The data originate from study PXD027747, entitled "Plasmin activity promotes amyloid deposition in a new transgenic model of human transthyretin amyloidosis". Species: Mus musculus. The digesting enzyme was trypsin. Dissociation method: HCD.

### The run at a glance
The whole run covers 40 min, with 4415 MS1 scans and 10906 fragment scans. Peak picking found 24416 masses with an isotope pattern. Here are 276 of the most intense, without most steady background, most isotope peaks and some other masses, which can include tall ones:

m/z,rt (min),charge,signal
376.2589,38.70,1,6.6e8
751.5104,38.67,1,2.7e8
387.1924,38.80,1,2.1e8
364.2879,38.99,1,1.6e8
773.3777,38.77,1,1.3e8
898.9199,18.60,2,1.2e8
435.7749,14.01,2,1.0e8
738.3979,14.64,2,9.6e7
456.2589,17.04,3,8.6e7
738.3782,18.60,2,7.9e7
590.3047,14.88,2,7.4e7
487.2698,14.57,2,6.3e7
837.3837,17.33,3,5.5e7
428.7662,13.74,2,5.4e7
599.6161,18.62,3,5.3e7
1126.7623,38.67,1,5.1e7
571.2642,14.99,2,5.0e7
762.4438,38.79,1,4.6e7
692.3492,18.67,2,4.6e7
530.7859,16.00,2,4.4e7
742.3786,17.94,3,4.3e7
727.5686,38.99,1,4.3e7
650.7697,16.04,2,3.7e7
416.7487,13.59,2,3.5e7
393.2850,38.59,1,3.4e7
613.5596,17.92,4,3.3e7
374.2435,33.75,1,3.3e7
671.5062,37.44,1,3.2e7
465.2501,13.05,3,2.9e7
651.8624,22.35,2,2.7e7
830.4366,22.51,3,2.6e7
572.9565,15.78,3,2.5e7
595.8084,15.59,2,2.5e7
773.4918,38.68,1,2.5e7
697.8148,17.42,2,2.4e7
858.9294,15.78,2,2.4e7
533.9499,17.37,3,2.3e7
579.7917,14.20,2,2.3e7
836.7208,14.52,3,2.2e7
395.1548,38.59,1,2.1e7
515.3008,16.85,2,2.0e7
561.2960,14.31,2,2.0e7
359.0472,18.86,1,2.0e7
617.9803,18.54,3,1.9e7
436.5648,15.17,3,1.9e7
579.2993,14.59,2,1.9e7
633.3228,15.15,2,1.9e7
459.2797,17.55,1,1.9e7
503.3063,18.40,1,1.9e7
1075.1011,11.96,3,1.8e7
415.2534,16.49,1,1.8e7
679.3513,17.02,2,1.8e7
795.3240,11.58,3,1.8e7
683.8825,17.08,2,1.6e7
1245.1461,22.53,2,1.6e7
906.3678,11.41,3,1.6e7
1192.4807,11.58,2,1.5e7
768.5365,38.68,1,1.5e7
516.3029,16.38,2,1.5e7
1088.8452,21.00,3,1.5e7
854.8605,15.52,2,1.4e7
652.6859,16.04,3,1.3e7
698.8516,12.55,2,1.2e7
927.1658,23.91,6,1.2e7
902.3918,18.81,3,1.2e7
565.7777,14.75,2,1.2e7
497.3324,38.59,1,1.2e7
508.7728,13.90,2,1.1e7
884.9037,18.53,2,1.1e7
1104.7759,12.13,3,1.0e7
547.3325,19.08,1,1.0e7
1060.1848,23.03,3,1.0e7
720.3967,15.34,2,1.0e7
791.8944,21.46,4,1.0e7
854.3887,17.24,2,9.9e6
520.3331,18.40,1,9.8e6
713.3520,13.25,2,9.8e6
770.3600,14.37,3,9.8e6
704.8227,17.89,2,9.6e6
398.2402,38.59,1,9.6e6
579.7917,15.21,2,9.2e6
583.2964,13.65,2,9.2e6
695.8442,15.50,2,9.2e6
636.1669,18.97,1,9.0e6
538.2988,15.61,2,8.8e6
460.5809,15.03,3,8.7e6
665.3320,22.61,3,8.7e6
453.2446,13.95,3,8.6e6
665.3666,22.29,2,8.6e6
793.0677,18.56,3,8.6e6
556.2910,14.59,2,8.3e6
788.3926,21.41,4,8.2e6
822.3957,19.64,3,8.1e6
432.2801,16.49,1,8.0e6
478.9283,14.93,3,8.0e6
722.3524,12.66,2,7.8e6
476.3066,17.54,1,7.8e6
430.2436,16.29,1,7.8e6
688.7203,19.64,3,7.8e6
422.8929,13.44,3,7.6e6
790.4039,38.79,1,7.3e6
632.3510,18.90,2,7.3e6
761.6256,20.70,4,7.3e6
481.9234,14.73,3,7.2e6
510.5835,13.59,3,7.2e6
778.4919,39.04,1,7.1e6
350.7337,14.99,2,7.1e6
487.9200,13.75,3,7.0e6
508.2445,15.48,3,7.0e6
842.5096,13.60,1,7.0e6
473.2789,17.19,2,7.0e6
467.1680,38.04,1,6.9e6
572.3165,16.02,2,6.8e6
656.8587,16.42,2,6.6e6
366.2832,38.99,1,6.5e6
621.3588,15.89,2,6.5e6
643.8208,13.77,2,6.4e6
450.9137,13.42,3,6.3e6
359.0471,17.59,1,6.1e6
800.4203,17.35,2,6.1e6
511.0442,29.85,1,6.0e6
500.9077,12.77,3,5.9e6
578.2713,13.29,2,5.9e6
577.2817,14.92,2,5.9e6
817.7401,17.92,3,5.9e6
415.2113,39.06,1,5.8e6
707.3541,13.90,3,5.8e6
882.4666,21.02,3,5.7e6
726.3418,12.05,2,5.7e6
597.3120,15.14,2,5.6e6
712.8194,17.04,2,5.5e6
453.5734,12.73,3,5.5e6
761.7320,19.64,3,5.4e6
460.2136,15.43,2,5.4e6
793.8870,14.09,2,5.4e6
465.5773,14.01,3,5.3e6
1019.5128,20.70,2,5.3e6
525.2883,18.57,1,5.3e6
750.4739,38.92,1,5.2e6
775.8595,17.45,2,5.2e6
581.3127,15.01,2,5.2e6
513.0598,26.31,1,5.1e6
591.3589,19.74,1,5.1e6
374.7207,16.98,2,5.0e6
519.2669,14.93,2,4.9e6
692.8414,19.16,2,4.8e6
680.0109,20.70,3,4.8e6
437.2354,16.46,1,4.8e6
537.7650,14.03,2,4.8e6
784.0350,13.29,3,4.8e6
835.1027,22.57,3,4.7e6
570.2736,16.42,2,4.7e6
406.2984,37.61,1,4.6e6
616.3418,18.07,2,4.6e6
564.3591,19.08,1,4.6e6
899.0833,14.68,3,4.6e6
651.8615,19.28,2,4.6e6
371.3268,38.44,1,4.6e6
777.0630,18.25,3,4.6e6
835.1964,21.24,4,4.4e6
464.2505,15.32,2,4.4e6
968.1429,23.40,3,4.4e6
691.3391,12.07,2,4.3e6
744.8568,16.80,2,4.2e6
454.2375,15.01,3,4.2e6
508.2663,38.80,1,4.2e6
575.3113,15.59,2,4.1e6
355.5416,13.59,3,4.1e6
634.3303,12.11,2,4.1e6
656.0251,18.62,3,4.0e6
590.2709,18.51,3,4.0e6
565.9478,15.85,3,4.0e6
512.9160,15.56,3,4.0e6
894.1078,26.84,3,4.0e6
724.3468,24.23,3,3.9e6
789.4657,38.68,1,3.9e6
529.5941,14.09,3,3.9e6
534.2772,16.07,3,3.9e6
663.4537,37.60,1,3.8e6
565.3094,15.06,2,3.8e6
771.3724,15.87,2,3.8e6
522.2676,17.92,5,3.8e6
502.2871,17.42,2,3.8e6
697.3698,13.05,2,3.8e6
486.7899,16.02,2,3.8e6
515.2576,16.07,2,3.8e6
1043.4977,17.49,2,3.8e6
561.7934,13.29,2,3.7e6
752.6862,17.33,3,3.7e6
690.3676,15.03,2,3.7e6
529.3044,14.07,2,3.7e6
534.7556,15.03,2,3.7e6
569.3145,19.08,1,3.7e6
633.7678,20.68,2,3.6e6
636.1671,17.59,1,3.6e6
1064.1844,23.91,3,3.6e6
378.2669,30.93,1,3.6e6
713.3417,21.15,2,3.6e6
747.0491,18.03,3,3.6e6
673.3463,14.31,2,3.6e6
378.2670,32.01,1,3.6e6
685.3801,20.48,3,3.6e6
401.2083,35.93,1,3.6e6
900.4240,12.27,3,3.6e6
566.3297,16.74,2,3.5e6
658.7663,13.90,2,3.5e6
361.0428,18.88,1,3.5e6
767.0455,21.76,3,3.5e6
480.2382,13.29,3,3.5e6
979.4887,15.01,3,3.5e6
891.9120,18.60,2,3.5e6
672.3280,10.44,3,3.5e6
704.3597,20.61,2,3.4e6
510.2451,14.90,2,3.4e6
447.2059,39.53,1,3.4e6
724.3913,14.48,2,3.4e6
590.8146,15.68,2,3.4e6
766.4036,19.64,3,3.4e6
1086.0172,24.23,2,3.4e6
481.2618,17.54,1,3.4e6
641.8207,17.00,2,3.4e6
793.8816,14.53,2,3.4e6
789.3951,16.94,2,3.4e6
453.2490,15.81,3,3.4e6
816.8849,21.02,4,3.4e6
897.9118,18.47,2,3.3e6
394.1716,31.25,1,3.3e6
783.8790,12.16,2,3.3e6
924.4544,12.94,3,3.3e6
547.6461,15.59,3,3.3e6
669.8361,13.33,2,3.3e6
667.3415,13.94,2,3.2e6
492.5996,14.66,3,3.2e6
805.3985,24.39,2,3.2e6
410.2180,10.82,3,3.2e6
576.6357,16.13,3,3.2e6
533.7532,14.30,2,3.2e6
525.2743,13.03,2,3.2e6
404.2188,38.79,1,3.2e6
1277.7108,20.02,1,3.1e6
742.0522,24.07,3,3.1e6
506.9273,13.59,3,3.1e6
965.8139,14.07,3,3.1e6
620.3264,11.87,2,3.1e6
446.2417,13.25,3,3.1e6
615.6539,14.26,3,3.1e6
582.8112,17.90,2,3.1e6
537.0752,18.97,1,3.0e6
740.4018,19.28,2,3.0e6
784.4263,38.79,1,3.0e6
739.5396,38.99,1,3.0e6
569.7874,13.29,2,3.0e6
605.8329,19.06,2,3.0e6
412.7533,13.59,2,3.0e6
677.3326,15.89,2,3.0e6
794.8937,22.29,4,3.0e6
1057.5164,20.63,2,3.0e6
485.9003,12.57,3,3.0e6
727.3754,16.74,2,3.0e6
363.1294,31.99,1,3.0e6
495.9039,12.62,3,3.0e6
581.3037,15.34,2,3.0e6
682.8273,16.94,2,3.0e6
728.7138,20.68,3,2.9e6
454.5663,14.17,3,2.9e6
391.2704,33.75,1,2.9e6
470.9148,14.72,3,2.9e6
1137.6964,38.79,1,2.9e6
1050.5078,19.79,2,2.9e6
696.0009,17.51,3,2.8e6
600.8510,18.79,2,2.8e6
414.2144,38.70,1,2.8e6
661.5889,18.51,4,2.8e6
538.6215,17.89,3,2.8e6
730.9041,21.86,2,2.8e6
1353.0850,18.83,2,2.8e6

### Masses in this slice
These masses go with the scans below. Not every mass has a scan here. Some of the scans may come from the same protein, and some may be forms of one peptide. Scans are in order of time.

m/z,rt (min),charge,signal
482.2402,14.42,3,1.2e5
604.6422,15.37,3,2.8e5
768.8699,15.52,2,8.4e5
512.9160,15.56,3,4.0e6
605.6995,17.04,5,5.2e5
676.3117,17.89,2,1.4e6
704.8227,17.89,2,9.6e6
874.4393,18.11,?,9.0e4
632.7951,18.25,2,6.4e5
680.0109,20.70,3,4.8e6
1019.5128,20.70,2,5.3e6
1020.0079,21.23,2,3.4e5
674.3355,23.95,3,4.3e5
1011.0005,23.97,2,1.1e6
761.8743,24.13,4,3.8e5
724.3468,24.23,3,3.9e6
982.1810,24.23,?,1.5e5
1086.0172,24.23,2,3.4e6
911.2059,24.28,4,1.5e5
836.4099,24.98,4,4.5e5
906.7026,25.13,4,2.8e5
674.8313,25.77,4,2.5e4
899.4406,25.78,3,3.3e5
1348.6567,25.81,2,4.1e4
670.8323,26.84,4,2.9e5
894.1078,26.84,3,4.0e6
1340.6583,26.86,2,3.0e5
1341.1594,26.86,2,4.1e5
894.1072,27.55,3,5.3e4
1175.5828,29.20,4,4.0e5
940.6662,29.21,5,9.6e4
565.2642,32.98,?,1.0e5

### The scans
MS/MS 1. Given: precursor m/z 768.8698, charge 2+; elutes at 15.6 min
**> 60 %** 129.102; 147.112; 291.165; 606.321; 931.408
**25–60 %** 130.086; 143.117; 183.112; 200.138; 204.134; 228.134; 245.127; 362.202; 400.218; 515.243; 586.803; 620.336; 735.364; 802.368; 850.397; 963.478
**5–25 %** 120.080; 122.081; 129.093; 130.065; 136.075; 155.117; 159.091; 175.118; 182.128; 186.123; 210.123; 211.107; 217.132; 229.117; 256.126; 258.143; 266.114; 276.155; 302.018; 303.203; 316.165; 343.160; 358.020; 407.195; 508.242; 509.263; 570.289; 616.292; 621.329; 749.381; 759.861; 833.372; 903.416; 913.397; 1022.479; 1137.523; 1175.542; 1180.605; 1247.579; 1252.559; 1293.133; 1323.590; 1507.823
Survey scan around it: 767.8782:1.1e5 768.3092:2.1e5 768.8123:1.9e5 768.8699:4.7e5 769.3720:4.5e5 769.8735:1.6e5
Fragment assignments: 147.112 is y1 +K, 204.134 is y2 +G, 291.165 is y3 +S, 362.202 is y4 +A, 606.321 is y6 +PF, 735.364 is y7 +E, 1022.479 is y9 +TW, 200.138 is b2 +KA, 515.243 is b5 +ADE, 616.292 is b6 +T, 802.368 is b7 +W, 931.408 is b8 +E, 1175.542 is b10 +PF, 129.102 is y1-H2O, 130.086 is y1-NH3, 186.123 is y2-H2O, 182.128 is b2-H2O, 183.112 is b2-NH3, 913.397 is b8-H2O, 903.416 is a8, 759.861 is precursor-H2O 2+, 217.132 is internal PF-CO, 245.127 is internal PF, 316.165 is internal PFA, 120.080 is imm(F), 159.091 is imm(W)
Assignment: KAADETWEPFASGK (0.95) / KAAEDTWEPFASGK (0.05)
The peaks leave doubt about the order of one residue pair.

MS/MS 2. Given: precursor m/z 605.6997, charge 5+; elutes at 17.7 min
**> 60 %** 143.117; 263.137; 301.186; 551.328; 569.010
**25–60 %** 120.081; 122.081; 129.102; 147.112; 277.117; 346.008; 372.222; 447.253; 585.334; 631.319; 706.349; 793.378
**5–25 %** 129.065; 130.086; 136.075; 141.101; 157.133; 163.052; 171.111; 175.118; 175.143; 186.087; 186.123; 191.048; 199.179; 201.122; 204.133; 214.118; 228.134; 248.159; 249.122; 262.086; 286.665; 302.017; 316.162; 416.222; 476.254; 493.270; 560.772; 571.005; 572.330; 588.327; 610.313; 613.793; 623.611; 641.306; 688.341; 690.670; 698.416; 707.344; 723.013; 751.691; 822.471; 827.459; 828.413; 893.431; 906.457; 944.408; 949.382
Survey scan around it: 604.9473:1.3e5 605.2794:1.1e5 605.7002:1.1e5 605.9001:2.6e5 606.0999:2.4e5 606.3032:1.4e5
Fragment assignments: 147.112 is y1 +K, 204.133 is y2 +G, 301.186 is y3 +P, 372.222 is y4 +A, 585.334 is y6 +NV, 698.416 is y7 +I, 827.459 is y8 +E, 613.793 is b10 2+, 129.102 is y1-H2O, 130.086 is y1-NH3, 186.123 is y2-H2O
Assignment: KN(+0.98)HKEEMSQLTGQNSGDVNVEINVAPGK (0.45) / KNHKEEMSQ(+0.98)LTGQNSGDVNVEINVAPGK (0.10) / KNHKEEMSQLTGQN(+0.98)SGDVNVEINVAPGK (0.10) / KNHKEEMSQLTGQNSGDVN(+0.98)VEINVAPGK (0.05)
The site of the modification is ambiguous.

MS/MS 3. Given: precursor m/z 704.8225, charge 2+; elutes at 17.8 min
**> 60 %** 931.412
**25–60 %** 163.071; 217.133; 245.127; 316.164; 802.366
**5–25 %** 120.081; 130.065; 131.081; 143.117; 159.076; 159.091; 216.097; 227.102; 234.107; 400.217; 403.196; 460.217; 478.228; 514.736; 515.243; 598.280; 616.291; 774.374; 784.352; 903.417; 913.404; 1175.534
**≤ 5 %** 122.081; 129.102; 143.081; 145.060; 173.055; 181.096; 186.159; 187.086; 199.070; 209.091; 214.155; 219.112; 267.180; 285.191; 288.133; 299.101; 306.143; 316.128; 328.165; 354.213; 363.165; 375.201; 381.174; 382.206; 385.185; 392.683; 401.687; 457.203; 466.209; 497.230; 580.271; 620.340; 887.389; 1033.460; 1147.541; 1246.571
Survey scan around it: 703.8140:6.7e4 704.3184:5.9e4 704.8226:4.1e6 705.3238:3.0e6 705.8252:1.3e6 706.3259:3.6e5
Relative to scan 1, this peptide measures about 128.09 Da lighter. The peaks in common include that scan's b5, b6, b7, b8 and b10. Moved by the same mass: that scan's y3 to 163.071 (y2 here), y4 to 234.107 (y3 here), y6 to 478.228 (y5 here).
Fragment assignments: 163.071 is y2 +SG, 234.107 is y3 +A, 381.174 is y4 +F, 478.228 is y5 +P, 515.243 is b5, 616.291 is b6 +T, 802.366 is b7 +W, 401.687 is b7 2+, 931.412 is b8 +E, 466.209 is b8 2+, 514.736 is b9 2+ +P, 1175.534 is b10 +F, 1246.571 is b11 +A, 145.060 is y2-H2O, 216.097 is y3-H2O, 363.165 is y4-H2O, 460.217 is y5-H2O, 497.230 is b5-H2O, 598.280 is b6-H2O, 784.352 is b7-H2O, 392.683 is b7-H2O 2+, 913.404 is b8-H2O, 457.203 is b8-H2O 2+, 774.374 is a7, 903.417 is a8, 1147.541 is a10, 131.081 is internal AS-CO, 143.081 is internal AA, 159.076 is internal AS, 209.091 is internal EP-H2O, 217.133 is internal PF-CO, 219.112 is internal FA, 227.102 is internal EP, 245.127 is internal PF, 288.133 is internal TW, 306.143 is internal FAS, 316.128 is internal WE, 316.164 is internal PFA, 403.196 is internal PFAS, 120.081 is imm(F), 159.091 is imm(W)
Assignment: KAADETWEPFASG (0.98)

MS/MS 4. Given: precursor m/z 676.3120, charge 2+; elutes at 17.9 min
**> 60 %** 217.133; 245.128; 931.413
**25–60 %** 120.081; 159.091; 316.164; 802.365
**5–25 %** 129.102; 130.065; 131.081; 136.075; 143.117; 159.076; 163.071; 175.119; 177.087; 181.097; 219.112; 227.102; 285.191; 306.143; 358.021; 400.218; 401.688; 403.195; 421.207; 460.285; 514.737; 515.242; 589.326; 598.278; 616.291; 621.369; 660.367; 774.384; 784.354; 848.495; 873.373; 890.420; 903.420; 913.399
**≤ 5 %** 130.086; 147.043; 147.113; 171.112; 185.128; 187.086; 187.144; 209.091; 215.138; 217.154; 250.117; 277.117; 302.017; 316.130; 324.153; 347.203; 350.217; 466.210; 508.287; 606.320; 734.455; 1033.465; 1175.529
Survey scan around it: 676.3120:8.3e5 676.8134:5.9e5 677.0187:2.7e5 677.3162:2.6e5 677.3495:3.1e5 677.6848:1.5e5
Against scan 3, the neutral mass is about 57.02 Da lighter. The two peak together, so the shorter may have broken off the longer in the ion source. Shared peaks include scan 3's b5, b6, b7, b7 2+, b8, b8 2+, b9 2+ and b10. Moved by the same mass: scan 3's y3 to 177.087 (y2 here), y4 to 324.153 (y3 here), y5 to 421.207 (y4 here).
Fragment assignments: 177.087 is y2 +AS, 324.153 is y3 +F, 421.207 is y4 +P, 515.242 is b5, 616.291 is b6 +T, 802.365 is b7 +W, 401.688 is b7 2+, 931.413 is b8 +E, 466.210 is b8 2+, 514.737 is b9 2+ +P, 1175.529 is b10 +F, 159.076 is y2-H2O, 306.143 is y3-H2O, 403.195 is y4-H2O, 598.278 is b6-H2O, 784.354 is b7-H2O, 913.399 is b8-H2O, 903.420 is a8, 209.091 is internal EP-H2O, 217.133 is internal PF-CO, 219.112 is internal FA, 227.102 is internal EP, 245.128 is internal PF, 316.130 is internal WE, 316.164 is internal PFA, 120.081 is imm(F), 159.091 is imm(W)
Assignment: KAADETWEPFAS (0.99)

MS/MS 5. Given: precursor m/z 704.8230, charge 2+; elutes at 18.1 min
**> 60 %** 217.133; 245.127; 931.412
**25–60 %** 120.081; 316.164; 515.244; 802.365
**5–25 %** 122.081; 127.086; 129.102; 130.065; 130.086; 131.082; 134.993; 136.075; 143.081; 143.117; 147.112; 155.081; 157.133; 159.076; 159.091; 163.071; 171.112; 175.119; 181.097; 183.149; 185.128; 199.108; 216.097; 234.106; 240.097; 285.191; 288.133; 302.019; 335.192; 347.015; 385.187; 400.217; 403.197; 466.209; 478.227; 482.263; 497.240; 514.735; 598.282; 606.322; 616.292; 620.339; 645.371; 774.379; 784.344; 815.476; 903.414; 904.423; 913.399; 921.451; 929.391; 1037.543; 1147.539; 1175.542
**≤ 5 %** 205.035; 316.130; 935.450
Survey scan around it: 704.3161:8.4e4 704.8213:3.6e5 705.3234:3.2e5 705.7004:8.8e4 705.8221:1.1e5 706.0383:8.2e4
Same precursor as scan 3 and at about the same time. Shared peaks include that scan's b7, b8, b8 2+, b9 2+, b10, y2, y3 and y5.
Fragment assignments: 163.071 is y2 +SG, 234.106 is y3 +A, 478.227 is y5 +PF, 515.244 is b5, 616.292 is b6 +T, 802.365 is b7 +W, 931.412 is b8 +E, 466.209 is b8 2+, 514.735 is b9 2+ +P, 1175.542 is b10 +F, 216.097 is y3-H2O, 598.282 is b6-H2O, 913.399 is b8-H2O, 774.379 is a7, 903.414 is a8, 1147.539 is a10, 316.164 is internal PFA, 403.197 is internal PFAS, 120.081 is imm(F), 159.091 is imm(W)
Assignment: KAADETWEPFASG (0.99)

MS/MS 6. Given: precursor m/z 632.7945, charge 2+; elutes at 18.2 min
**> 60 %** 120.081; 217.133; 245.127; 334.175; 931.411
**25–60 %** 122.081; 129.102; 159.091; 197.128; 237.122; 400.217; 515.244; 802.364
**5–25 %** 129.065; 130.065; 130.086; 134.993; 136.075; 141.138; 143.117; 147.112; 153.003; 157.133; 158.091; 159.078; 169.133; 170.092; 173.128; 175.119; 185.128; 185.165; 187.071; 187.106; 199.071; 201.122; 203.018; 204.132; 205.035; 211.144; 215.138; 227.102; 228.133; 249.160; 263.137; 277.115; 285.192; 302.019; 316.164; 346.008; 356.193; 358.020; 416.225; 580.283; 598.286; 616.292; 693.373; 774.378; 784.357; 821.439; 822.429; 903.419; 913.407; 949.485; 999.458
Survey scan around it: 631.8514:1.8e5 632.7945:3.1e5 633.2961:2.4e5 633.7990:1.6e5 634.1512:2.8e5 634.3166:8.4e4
Against scan 4, this peptide measures about 87.04 Da lighter. Recurring here: that scan's b5, b6, b7 and b8. Moved by the same mass: scan 4's y3 to 237.122 (y2 here), y4 to 334.175 (y3 here).
Fragment assignments: 237.122 is y2 +FA, 334.175 is y3 +P, 515.244 is b5, 616.292 is b6 +T, 802.364 is b7 +W, 931.411 is b8 +E, 316.164 is y3-H2O, 598.286 is b6-H2O, 784.357 is b7-H2O, 913.407 is b8-H2O, 774.378 is a7, 903.419 is a8, 120.081 is imm(F), 159.091 is imm(W)
Assignment: KAADETWEPFA (0.99)

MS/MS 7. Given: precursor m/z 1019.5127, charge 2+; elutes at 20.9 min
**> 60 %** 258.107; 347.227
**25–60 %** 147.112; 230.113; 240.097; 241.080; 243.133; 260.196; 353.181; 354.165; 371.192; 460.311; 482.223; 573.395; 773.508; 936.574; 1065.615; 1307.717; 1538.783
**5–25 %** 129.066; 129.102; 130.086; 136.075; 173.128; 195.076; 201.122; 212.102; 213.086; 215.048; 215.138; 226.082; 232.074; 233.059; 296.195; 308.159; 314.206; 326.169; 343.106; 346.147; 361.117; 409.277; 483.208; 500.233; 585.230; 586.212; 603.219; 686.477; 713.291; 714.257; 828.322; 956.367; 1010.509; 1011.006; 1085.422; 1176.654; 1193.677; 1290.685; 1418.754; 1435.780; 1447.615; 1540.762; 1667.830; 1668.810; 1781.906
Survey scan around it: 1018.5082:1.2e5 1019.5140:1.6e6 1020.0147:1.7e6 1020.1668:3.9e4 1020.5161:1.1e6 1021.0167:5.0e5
Fragment assignments: 147.112 is y1 +K, 260.196 is y2 +I, 347.227 is y3 +S, 460.311 is y4 +L, 573.395 is y5 +L, 686.477 is y6 +L, 773.508 is y7 +S, 936.574 is y8 +Y, 1065.615 is y9 +E, 1193.677 is y10 +Q, 1307.717 is y11 +N, 1435.780 is y12 +Q, 1538.783 is y13 +C, 1667.830 is y14 +E, 258.107 is b2 +QE, 371.192 is b3 +I, 500.233 is b4 +E, 129.102 is y1-H2O, 130.086 is y1-NH3, 1176.654 is y10-NH3, 1290.685 is y11-NH3, 1418.754 is y12-NH3, 240.097 is b2-H2O, 241.080 is b2-NH3, 353.181 is b3-H2O, 354.165 is b3-NH3, 482.223 is b4-H2O, 483.208 is b4-NH3, 585.230 is b5-H2O, 586.212 is b5-NH3, 713.291 is b6-H2O, 828.322 is b7-NH3, 956.367 is b8-NH3, 1085.422 is b9-NH3, 1447.615 is b12-H2O, 230.113 is a2, 1010.509 is precursor-H2O 2+, 173.128 is internal SL-CO, 201.122 is internal SL, 215.048 is internal EC-H2O, 215.138 is internal EI-CO, 232.074 is internal CQ, 233.059 is internal EC, 243.133 is internal EI, 296.195 is internal SLL-H2O, 314.206 is internal SLL, 343.106 is internal ECQ-H2O, 361.117 is internal ECQ, 136.075 is imm(Y), 1011.006 is precursor-H2O 2+ isotope
Assignment: QEIECQNQEYSLLLSIK (0.99)

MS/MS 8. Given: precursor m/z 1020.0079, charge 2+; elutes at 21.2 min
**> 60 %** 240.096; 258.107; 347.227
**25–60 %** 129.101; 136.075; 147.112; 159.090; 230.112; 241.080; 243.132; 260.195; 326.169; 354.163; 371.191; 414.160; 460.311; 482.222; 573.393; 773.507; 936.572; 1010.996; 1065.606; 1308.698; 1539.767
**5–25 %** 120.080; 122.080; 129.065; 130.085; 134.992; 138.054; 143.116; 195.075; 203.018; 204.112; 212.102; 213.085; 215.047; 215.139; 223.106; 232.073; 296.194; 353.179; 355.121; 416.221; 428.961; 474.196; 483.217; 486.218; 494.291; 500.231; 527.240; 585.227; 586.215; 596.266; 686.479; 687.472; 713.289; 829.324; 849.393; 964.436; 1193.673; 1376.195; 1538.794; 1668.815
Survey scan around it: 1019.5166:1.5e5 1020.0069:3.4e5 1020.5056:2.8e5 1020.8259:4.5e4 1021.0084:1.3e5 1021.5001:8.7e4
Compared with scan 7, the neutral mass is about 0.99 Da heavier. Shared peaks include that scan's y3, y4, y5, y6, y7, y8, y9 and y10. Moved by the same mass: that scan's y11 to 1308.698, y13 to 1539.767, y14 to 1668.815.
Fragment assignments: 147.112 is y1 +K, 260.195 is y2 +I, 347.227 is y3 +S, 460.311 is y4 +L, 573.393 is y5 +L, 686.479 is y6 +L, 773.507 is y7 +S, 936.572 is y8 +Y, 1065.606 is y9 +E, 1193.673 is y10 +Q, 1308.698 is y11 +N(+0.98), 1539.767 is y13 +CQ, 1668.815 is y14 +E, 258.107 is b2 +QE, 371.191 is b3 +I, 500.231 is b4 +E, 129.101 is y1-H2O, 130.085 is y1-NH3, 240.096 is b2-H2O, 241.080 is b2-NH3, 353.179 is b3-H2O, 354.163 is b3-NH3, 482.222 is b4-H2O, 585.227 is b5-H2O, 586.215 is b5-NH3, 713.289 is b6-H2O, 230.112 is a2, 1010.996 is precursor-H2O 2+, 215.139 is internal EI-CO, 232.073 is internal CQ, 243.132 is internal EI, 474.196 is internal IECQ, 136.075 is imm(Y)
Assignment: QEIECQN(+0.98)QEYSLLLSIK (0.98)

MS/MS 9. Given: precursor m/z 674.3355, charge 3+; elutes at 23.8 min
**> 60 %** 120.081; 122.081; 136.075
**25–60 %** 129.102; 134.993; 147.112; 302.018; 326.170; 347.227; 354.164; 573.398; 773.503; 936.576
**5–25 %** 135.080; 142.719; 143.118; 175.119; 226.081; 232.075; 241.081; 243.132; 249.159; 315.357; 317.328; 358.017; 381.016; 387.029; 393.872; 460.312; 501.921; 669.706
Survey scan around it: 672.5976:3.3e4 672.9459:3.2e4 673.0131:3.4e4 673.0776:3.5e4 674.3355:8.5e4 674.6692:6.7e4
Relative to scan 7, the neutral mass is about 17.03 Da lighter. Recurring here: that scan's y1, y3, y4, y5, y7 and y8. Moved by the same mass: scan 7's b2 to 241.081, b3 to 354.164.
Fragment assignments: 147.112 is y1 +K, 347.227 is y3 +SI, 460.312 is y4 +L, 573.398 is y5 +L, 773.503 is y7 +SL, 936.576 is y8 +Y, 241.081 is b2 +(-17.03)-QE, 354.164 is b3 +I, 129.102 is y1-H2O, 326.170 is a3, 136.075 is imm(Y)
Assignment: (-17.03)-QEIECQNQEYSLLLSIK (0.99)

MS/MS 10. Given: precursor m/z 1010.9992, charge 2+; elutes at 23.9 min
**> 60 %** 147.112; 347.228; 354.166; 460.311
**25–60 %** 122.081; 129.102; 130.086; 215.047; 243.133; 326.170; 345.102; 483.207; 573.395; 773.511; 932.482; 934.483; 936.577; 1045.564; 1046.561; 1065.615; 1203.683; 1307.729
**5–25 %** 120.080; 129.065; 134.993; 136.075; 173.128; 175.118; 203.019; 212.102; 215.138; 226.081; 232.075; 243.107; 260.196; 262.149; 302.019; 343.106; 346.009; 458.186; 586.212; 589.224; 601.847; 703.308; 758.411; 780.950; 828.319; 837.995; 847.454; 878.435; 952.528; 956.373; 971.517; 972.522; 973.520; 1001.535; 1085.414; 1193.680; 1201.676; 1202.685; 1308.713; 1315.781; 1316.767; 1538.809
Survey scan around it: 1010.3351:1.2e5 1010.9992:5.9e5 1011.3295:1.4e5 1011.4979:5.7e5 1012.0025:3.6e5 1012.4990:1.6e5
Same neutral mass as scan 9, in a different charge state and at about the same time. The peaks in common include that scan's b3, y1, y3, y4, y5, y7 and y8.
Fragment assignments: 147.112 is y1 +K, 260.196 is y2 +I, 347.228 is y3 +S, 460.311 is y4 +L, 573.395 is y5 +L, 773.511 is y7 +SL, 936.577 is y8 +Y, 1065.615 is y9 +E, 1193.680 is y10 +Q, 1307.729 is y11 +N, 354.166 is b3 +(-17.03)-QEI, 483.207 is b4 +E, 586.212 is b5 +C, 828.319 is b7 +QN, 956.373 is b8 +Q, 1085.414 is b9 +E, 129.102 is y1-H2O, 130.086 is y1-NH3, 326.170 is a3, 215.138 is internal EI-CO, 232.075 is internal CQ, 243.107 is internal QN, 243.133 is internal EI, 136.075 is imm(Y)
Assignment: (-17.03)-QEIECQNQEYSLLLSIK (0.99)

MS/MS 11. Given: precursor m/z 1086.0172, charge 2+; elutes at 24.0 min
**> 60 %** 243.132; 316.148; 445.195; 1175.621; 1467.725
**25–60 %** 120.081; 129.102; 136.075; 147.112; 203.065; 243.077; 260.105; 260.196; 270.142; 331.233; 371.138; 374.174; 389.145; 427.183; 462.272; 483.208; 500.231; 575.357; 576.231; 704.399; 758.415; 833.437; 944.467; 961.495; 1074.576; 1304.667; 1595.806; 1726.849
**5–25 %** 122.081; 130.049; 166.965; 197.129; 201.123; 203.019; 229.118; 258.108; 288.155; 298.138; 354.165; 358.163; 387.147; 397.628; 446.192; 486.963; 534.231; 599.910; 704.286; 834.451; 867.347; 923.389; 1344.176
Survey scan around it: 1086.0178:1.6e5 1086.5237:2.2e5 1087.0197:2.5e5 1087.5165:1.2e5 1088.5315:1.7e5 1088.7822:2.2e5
Fragment assignments: 147.112 is y1 +K, 260.196 is y2 +L, 331.233 is y3 +A, 462.272 is y4 +M, 575.357 is y5 +L, 704.399 is y6 +E, 833.437 is y7 +E, 961.495 is y8 +Q, 1074.576 is y9 +L, 1175.621 is y10 +T, 1304.667 is y11 +E, 1467.725 is y12 +Y, 1595.806 is y13 +Q, 1726.849 is y14 +M, 203.065 is b2 +SD, 316.148 is b3 +L, 445.195 is b4 +E, 576.231 is b5 +M, 704.286 is b6 +Q, 867.347 is b7 +Y, 129.102 is y1-H2O, 944.467 is y8-NH3, 298.138 is b3-H2O, 427.183 is b4-H2O, 288.155 is a3, 201.123 is internal DL-CO, 229.118 is internal DL, 243.132 is internal LE, 258.108 is internal QE, 260.105 is internal MQ, 371.138 is internal EMQ-H2O, 374.174 is internal LEM, 387.147 is internal QEE, 389.145 is internal EMQ, 500.231 is internal LQEE, 136.075 is imm(Y)
Assignment: SDLEMQYETLQEELMALK (0.99)

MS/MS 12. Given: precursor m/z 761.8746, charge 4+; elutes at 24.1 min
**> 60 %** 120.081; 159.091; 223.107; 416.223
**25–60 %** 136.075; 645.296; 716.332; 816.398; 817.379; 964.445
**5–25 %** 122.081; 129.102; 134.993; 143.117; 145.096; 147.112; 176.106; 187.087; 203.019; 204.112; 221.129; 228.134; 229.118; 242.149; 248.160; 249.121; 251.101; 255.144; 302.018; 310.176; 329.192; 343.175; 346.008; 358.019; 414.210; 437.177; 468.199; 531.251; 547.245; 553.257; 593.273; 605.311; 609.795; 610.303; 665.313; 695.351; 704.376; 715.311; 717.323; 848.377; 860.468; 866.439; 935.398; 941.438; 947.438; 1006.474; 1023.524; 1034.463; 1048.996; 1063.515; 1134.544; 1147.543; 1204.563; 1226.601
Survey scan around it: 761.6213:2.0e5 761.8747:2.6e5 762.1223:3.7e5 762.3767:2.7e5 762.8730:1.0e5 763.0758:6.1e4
Fragment assignments: 329.192 is y3 +GPR, 416.223 is y4 +S, 531.251 is y5 +D, 645.296 is y6 +N, 716.332 is y7 +A, 817.379 is y8 +T, 964.445 is y9 +F, 1063.515 is y10 +V, 251.101 is b2 +SY, 437.177 is b3 +W, 255.144 is y2-NH3, 223.107 is a2, 221.129 is internal FT-CO, 229.118 is internal EV, 249.121 is internal FT, 120.081 is imm(F), 136.075 is imm(Y), 159.091 is imm(W)
Assignment: SYWKSLGISPFHEFAEVVFTANDSGPR selected as M+3 (0.90)

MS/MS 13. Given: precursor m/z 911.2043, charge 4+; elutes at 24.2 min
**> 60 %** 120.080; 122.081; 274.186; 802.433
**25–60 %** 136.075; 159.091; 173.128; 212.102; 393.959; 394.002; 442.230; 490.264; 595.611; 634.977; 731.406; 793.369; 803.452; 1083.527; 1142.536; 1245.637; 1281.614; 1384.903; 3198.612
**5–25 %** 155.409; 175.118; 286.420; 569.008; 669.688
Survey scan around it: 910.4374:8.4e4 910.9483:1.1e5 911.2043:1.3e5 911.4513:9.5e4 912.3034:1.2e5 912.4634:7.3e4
Fragment assignments: 175.118 is y1 +R, 274.186 is y2 +V, 490.264 is y4 +TD, 731.406 is y6 +QI, 802.433 is y7 +A, 1245.637 is y11, 173.128 is a2, 442.230 is internal LEAQ, 136.075 is imm(Y)
Assignment: SLEDTKNRYCGQLQM(+15.99)IQEQISNLEAQITDVR selected as M+2 (0.55)

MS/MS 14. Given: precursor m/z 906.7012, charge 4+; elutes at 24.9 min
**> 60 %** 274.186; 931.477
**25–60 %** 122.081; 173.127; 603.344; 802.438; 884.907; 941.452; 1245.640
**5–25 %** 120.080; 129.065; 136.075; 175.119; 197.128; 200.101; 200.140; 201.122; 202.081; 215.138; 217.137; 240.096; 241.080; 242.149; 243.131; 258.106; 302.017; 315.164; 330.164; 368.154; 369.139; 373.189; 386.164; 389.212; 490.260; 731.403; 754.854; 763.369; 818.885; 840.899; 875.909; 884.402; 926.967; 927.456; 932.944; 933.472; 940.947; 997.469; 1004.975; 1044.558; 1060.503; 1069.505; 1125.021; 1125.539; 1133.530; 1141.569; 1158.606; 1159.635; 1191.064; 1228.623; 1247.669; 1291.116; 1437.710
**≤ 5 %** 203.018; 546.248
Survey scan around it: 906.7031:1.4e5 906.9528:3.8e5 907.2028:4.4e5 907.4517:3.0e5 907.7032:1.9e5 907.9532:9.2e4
Fragment assignments: 175.119 is y1 +R, 274.186 is y2 +V, 389.212 is y3 +D, 490.260 is y4 +T, 603.344 is y5 +I, 731.403 is y6 +Q, 802.438 is y7 +A, 931.477 is y8 +E, 1044.558 is y9 +L, 1158.606 is y10 +N, 1245.640 is y11 +S, 201.122 is b2 +SL, 330.164 is b3 +E, 754.854 is b13 2+, 818.885 is b14 2+ +Q, 884.402 is b15 2+ +M, 940.947 is b16 2+ +I, 1004.975 is b17 2+ +Q, 1069.505 is b18 2+ +E, 1133.530 is b19 2+ +Q, 941.452 is b24 3+, 1141.569 is y10-NH3, 1228.623 is y11-NH3, 927.456 is b8-NH3, 1060.503 is b18-H2O 2+, 1125.021 is b19-NH3 2+, 173.127 is a2, 197.128 is internal IT-H2O, 200.101 is internal AQ, 202.081 is internal SN, 215.138 is internal IT, 240.096 is internal QE-H2O, 242.149 is internal QL, 243.131 is internal LE, 258.106 is internal QE, 315.164 is internal ISN, 368.154 is internal QEQ-H2O, 373.189 is internal LQM, 386.164 is internal QEQ, 136.075 is imm(Y)
Assignment: SLEDTKNRYCGQLQMIQEQISNLEAQITDVR (0.99)

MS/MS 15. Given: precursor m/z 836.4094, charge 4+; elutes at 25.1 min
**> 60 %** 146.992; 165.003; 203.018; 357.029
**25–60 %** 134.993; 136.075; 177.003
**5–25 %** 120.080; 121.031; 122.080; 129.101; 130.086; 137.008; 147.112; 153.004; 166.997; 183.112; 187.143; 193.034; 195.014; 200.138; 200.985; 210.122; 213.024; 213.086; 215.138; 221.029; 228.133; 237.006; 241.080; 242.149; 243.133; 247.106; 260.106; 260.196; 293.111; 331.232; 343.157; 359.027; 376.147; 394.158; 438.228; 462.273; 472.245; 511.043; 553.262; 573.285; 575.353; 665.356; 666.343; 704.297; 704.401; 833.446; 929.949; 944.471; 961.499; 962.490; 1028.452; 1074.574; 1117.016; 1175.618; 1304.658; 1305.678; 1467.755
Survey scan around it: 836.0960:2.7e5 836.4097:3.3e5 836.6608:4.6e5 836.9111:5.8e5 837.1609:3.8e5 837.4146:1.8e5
Against scan 11, this peptide measures about 1171.59 Da heavier. The peaks in common include that scan's y5, y6, y7, y8, y9, y10, y11 and y12.
Fragment assignments: 147.112 is y1 +K, 260.196 is y2 +L, 331.232 is y3 +A, 462.273 is y4 +M, 575.353 is y5 +L, 704.401 is y6 +E, 833.446 is y7 +E, 961.499 is y8 +Q, 1074.574 is y9 +L, 1175.618 is y10 +T, 1304.658 is y11 +E, 1467.755 is y12 +Y, 228.133 is b2 +QV, 129.101 is y1-H2O, 130.086 is y1-NH3, 944.471 is y8-NH3, 472.245 is y8-H2O 2+, 210.122 is b2-H2O, 438.228 is b4-H2O, 553.262 is b5-NH3, 665.356 is b6-H2O, 666.343 is b6-NH3, 929.949 is b16-NH3 2+, 200.138 is a2, 343.157 is internal LDN, 376.147 is internal YET-H2O, 394.158 is internal YET, 136.075 is imm(Y)
Assignment: QVLDNLTMEKSDLEMQYETLQEELMALK (0.90)

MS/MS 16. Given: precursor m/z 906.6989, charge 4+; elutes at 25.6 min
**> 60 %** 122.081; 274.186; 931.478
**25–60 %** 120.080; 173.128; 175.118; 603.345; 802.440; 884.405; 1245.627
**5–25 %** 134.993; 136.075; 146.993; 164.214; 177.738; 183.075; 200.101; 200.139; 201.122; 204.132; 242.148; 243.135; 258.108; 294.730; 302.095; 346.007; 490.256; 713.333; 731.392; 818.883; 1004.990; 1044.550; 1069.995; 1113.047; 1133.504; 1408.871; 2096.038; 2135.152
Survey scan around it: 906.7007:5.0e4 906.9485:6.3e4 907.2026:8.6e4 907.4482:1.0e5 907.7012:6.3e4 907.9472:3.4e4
Same precursor as scan 14. The peaks in common include scan 14's y2, y4, y5, y6, y7, y8, y9 and y11.
Fragment assignments: 175.118 is y1 +R, 274.186 is y2 +V, 490.256 is y4 +TD, 603.345 is y5 +I, 731.392 is y6 +Q, 802.440 is y7 +A, 931.478 is y8 +E, 1044.550 is y9 +L, 1245.627 is y11 +SN, 201.122 is b2 +SL, 818.883 is b14 2+, 884.405 is b15 2+ +M, 1004.990 is b17 2+ +IQ, 713.333 is b18 3+ +E, 1133.504 is b19 2+ +Q, 173.128 is a2, 200.101 is internal AQ, 242.148 is internal QL, 258.108 is internal QE, 136.075 is imm(Y)
Assignment: SLEDTKNRYCGQLQMIQEQISNLEAQITDVR (0.90)

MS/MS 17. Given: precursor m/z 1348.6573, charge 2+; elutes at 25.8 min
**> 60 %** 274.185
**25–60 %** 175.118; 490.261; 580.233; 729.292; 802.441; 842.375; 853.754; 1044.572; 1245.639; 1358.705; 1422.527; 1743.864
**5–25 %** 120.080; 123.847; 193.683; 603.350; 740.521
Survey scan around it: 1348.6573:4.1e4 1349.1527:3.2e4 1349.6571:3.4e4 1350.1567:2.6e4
Against scan 16, the neutral mass is about 927.47 Da lighter. The peaks in common include that scan's y1, y2, y4, y5, y7, y9 and y11.
Fragment assignments: 175.118 is y1 +R, 274.185 is y2 +V, 490.261 is y4 +TD, 603.350 is y5 +I, 802.441 is y7 +AQ, 1044.572 is y9 +LE, 1245.639 is y11 +SN, 1358.705 is y12 +I, 1743.864 is y15 +QEQ
Assignment: YCGQLQM(+15.99)IQEQISNLEAQITDVR (0.90)

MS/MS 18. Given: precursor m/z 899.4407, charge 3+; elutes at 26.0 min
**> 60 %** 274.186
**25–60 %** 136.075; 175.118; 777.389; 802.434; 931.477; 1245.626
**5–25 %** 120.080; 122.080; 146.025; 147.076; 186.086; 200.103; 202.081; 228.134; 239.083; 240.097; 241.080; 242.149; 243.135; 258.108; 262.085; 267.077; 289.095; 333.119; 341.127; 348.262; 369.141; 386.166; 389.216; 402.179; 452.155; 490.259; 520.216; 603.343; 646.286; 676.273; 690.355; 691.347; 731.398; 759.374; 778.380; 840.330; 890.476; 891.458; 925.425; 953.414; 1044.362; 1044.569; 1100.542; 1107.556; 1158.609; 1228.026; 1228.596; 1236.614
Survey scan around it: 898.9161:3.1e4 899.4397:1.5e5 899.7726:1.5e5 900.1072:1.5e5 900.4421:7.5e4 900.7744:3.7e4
Same neutral mass as scan 17, at another charge and at about the same time. The peaks in common include that scan's y1, y2, y4, y5, y7, y9 and y11.
Fragment assignments: 175.118 is y1 +R, 274.186 is y2 +V, 389.216 is y3 +D, 490.259 is y4 +T, 603.343 is y5 +I, 731.398 is y6 +Q, 802.434 is y7 +A, 931.477 is y8 +E, 1044.569 is y9 +L, 1158.609 is y10 +N, 1245.626 is y11 +S, 267.077 is b2 +YC, 452.155 is b4 +GQ, 840.330 is b7 +LQM(+15.99), 953.414 is b8 +I, 1228.596 is y11-NH3, 676.273 is b6-NH3, 239.083 is a2, 925.425 is a8, 186.086 is internal GQ, 200.103 is internal AQ, 202.081 is internal SN, 228.134 is internal NL, 240.097 is internal QE-H2O, 242.149 is internal QL, 258.108 is internal QE, 289.095 is internal CGQ, 386.166 is internal QEQ, 402.179 is internal CGQL, 136.075 is imm(Y)
Assignment: YCGQLQM(+15.99)IQEQISNLEAQITDVR (0.99)

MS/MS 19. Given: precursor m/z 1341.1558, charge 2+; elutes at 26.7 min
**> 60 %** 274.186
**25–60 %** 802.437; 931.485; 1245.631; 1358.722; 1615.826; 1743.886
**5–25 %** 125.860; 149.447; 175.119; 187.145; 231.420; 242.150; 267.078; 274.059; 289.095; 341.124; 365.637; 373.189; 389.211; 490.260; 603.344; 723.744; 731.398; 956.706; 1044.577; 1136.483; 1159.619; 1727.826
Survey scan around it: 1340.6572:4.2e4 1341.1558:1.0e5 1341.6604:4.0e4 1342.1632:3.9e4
Fragment assignments: 175.119 is y1 +R, 274.186 is y2 +V, 389.211 is y3 +D, 490.260 is y4 +T, 603.344 is y5 +I, 731.398 is y6 +Q, 802.437 is y7 +A, 931.485 is y8 +E, 1044.577 is y9 +L, 1245.631 is y11 +SN, 1358.722 is y12 +I, 1615.826 is y14 +EQ, 1743.886 is y15 +Q, 267.078 is b2 +YC, 242.150 is internal QL, 289.095 is internal CGQ, 373.189 is internal LQM
Assignment: YCGQLQMIQEQISNLEAQITDVR selected as M+1 (0.95)

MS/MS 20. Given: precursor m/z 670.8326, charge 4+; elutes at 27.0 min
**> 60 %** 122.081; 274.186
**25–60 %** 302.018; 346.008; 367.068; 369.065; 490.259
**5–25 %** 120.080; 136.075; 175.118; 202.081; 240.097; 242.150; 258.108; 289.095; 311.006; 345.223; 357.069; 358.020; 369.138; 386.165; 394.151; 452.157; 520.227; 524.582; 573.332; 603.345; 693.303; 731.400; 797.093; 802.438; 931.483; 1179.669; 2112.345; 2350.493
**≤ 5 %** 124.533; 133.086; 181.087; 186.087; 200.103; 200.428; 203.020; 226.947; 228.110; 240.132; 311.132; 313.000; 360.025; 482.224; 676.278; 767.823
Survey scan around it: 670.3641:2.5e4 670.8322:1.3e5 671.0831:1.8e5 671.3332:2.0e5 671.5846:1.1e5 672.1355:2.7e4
Relative to scan 17, the neutral mass is about 16.00 Da lighter. Recurring here: scan 17's y1, y2, y4, y5 and y7.
Fragment assignments: 175.118 is y1 +R, 274.186 is y2 +V, 490.259 is y4 +TD, 603.345 is y5 +I, 731.400 is y6 +Q, 802.438 is y7 +A, 931.483 is y8 +E, 452.157 is b4, 693.303 is b6 +LQ, 676.278 is b6-NH3, 289.095 is internal CGQ, 386.165 is internal QEQ, 136.075 is imm(Y)
Assignment: YCGQLQMIQEQISNLEAQITDVR (0.90)

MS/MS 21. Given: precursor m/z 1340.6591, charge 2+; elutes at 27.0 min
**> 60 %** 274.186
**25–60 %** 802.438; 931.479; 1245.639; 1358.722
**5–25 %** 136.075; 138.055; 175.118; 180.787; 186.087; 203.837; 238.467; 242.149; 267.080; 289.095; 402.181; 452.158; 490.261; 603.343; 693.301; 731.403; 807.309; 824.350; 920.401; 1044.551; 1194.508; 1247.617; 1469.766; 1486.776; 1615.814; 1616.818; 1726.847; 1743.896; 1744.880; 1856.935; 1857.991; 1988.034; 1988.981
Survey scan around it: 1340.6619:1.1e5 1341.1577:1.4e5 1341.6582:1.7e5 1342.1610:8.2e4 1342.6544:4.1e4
Same neutral mass as scan 20, in a different charge state and at about the same time. Recurring here: scan 20's b6, y1, y2, y4, y5, y6, y7 and y8.
Fragment assignments: 175.118 is y1 +R, 274.186 is y2 +V, 490.261 is y4 +TD, 603.343 is y5 +I, 731.403 is y6 +Q, 802.438 is y7 +A, 931.479 is y8 +E, 1044.551 is y9 +L, 1245.639 is y11 +SN, 1358.722 is y12 +I, 1486.776 is y13 +Q, 1615.814 is y14 +E, 1743.896 is y15 +Q, 267.080 is b2 +YC, 452.158 is b4 +GQ, 693.301 is b6 +LQ, 824.350 is b7 +M, 1194.508 is b10 +IQE, 1469.766 is y13-NH3, 1726.847 is y15-NH3, 807.309 is b7-NH3, 920.401 is b8-NH3, 186.087 is internal GQ, 242.149 is internal QL, 289.095 is internal CGQ, 402.181 is internal CGQL, 136.075 is imm(Y), 1616.818 is y14 isotope
Assignment: YCGQLQMIQEQISNLEAQITDVR (0.99)

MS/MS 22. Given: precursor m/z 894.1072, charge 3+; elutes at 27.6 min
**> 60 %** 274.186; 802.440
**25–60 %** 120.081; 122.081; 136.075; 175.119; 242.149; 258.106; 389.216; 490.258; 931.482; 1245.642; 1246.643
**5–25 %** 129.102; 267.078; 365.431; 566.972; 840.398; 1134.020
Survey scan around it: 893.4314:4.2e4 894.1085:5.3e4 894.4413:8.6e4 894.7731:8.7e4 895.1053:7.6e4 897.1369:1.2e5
Same neutral mass as scan 20, at another charge. The peaks in common include that scan's y1, y2, y4, y7 and y8.
Fragment assignments: 175.119 is y1 +R, 274.186 is y2 +V, 389.216 is y3 +D, 490.258 is y4 +T, 802.440 is y7 +AQI, 931.482 is y8 +E, 1245.642 is y11 +SNL, 267.078 is b2 +YC, 242.149 is internal QL, 258.106 is internal QE, 136.075 is imm(Y), 1246.643 is y11 isotope
Assignment: YCGQLQMIQEQISNLEAQITDVR (0.90)

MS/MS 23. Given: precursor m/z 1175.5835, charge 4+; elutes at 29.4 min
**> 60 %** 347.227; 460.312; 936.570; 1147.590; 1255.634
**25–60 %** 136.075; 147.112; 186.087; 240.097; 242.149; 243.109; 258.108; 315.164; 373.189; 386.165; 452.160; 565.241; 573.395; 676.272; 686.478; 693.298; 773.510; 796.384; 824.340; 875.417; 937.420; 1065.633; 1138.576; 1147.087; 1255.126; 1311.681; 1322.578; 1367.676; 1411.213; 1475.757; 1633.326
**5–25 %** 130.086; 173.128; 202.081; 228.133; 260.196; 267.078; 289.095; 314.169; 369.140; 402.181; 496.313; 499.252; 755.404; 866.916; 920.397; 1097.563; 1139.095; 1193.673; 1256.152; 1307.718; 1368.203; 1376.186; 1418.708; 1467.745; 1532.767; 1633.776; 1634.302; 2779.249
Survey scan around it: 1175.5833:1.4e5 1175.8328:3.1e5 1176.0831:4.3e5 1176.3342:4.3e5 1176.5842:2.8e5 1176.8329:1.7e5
Against scan 21, this peptide measures about 2019.00 Da heavier. The peaks in common include scan 21's b2, b4, b6 and b7.
Fragment assignments: 147.112 is y1 +K, 260.196 is y2 +I, 347.227 is y3 +S, 460.312 is y4 +L, 573.395 is y5 +L, 686.478 is y6 +L, 773.510 is y7 +S, 936.570 is y8 +Y, 1193.673 is y10 +QE, 1307.718 is y11 +N, 1097.563 is y18 2+, 1147.087 is y19 2+ +V, 1255.126 is y21 2+ +TD, 1311.681 is y22 2+ +I, 1411.213 is y24 2+ +AQ, 1475.757 is y25 2+ +E, 267.078 is b2 +YC, 452.160 is b4 +GQ, 565.241 is b5 +L, 693.298 is b6 +Q, 824.340 is b7 +M, 937.420 is b8 +I, 1322.578 is b11 +QEQ, 130.086 is y1-NH3, 1138.576 is y19-NH3 2+, 676.272 is b6-NH3, 920.397 is b8-NH3, 186.087 is internal GQ, 202.081 is internal SN, 228.133 is internal NL, 240.097 is internal QE-H2O, 242.149 is internal QL, 243.109 is internal QN, 258.108 is internal QE, 289.095 is internal CGQ, 314.169 is internal LEA, 315.164 is internal ISN, 373.189 is internal LQM, 386.165 is internal QEQ, 402.181 is internal CGQL, 499.252 is internal IQEQ, 136.075 is imm(Y), 1147.590 is y19 2+ isotope, 1255.634 is y21 2+ isotope
Assignment: YCGQLQMIQEQISNLEAQITDVRQEIECQNQEYSLLLSIK (0.99)

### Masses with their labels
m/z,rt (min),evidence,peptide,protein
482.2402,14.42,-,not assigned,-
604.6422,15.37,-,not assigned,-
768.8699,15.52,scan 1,KAADETWEPFASGK,"TTR of Bos taurus, a contaminant"
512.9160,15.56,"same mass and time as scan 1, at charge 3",KAADETWEPFASGK,"TTR of Bos taurus, a contaminant"
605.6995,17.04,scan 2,KN(+0.98)HKEEMSQLTGQNSGDVNVEINVAPGK (only a guess),"KRT9 of Homo sapiens (or a close relative), a contaminant, if the peptide is right"
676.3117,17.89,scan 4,KAADETWEPFAS,"TTR of Bos taurus, a contaminant"
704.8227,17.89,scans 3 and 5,KAADETWEPFASG,"TTR of Bos taurus, a contaminant"
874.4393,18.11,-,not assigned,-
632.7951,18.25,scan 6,KAADETWEPFA,"TTR of Bos taurus, a contaminant"
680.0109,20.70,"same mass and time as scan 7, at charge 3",QEIECQNQEYSLLLSIK,"KRT9 of Homo sapiens (or a close relative), a contaminant"
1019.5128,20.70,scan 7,QEIECQNQEYSLLLSIK,"KRT9 of Homo sapiens (or a close relative), a contaminant"
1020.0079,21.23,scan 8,QEIECQN(+0.98)QEYSLLLSIK,"KRT9 of Homo sapiens (or a close relative), a contaminant"
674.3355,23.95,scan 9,(-17.03)-QEIECQNQEYSLLLSIK,"KRT9 of Homo sapiens (or a close relative), a contaminant"
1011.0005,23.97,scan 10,(-17.03)-QEIECQNQEYSLLLSIK,"KRT9 of Homo sapiens (or a close relative), a contaminant"
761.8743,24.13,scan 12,SYWKSLGISPFHEFAEVVFTANDSGPR selected as M+3,"TTR of Bos taurus, a contaminant"
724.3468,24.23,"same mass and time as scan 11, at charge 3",SDLEMQYETLQEELMALK,"KRT9 of Homo sapiens (or a close relative), a contaminant"
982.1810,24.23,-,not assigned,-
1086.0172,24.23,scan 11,SDLEMQYETLQEELMALK,"KRT9 of Homo sapiens (or a close relative), a contaminant"
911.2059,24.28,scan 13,SLEDTKNRYCGQLQM(+15.99)IQEQISNLEAQITDVR selected as M+2 (uncertain),"KRT9 of Homo sapiens (or a close relative), a contaminant, if the peptide is right"
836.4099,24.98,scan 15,QVLDNLTMEKSDLEMQYETLQEELMALK,"KRT9 of Homo sapiens (or a close relative), a contaminant"
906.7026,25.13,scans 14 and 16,SLEDTKNRYCGQLQMIQEQISNLEAQITDVR,"KRT9 of Homo sapiens (or a close relative), a contaminant"
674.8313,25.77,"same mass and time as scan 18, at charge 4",YCGQLQM(+15.99)IQEQISNLEAQITDVR,"KRT9 of Homo sapiens (or a close relative), a contaminant"
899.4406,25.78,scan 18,YCGQLQM(+15.99)IQEQISNLEAQITDVR,"KRT9 of Homo sapiens (or a close relative), a contaminant"
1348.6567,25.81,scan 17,YCGQLQM(+15.99)IQEQISNLEAQITDVR,"KRT9 of Homo sapiens (or a close relative), a contaminant"
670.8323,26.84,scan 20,YCGQLQMIQEQISNLEAQITDVR,"KRT9 of Homo sapiens (or a close relative), a contaminant"
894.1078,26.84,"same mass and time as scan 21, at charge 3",YCGQLQMIQEQISNLEAQITDVR,"KRT9 of Homo sapiens (or a close relative), a contaminant"
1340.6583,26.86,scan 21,YCGQLQMIQEQISNLEAQITDVR,"KRT9 of Homo sapiens (or a close relative), a contaminant"
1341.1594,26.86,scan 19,YCGQLQMIQEQISNLEAQITDVR selected as M+1,"KRT9 of Homo sapiens (or a close relative), a contaminant"
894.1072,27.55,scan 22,YCGQLQMIQEQISNLEAQITDVR,"KRT9 of Homo sapiens (or a close relative), a contaminant"
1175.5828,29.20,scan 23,YCGQLQMIQEQISNLEAQITDVRQEIECQNQEYSLLLSIK,"KRT9 of Homo sapiens (or a close relative), a contaminant"
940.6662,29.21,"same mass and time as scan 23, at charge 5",YCGQLQMIQEQISNLEAQITDVRQEIECQNQEYSLLLSIK,"KRT9 of Homo sapiens (or a close relative), a contaminant"
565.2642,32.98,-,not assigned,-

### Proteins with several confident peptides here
- Scans 1, 3, 4, 5, 6 and 12: 5 peptides of Transthyretin (TTR, O46375, Bos taurus), a common contaminant. These scans cover residues 55-68 and 97-123 of its 147 residues.
- Scans 7, 8, 9, 10, 11, 14, 15, 16, 17, 18, 19, 20, 21, 22 and 23: 6 peptides of Keratin, type I cytoskeletal 9 (KRT9, P35527, Homo sapiens), a common contaminant. These scans cover residues 262-289 and 397-444 of its 623 residues. Scans 2 and 13 may belong here too.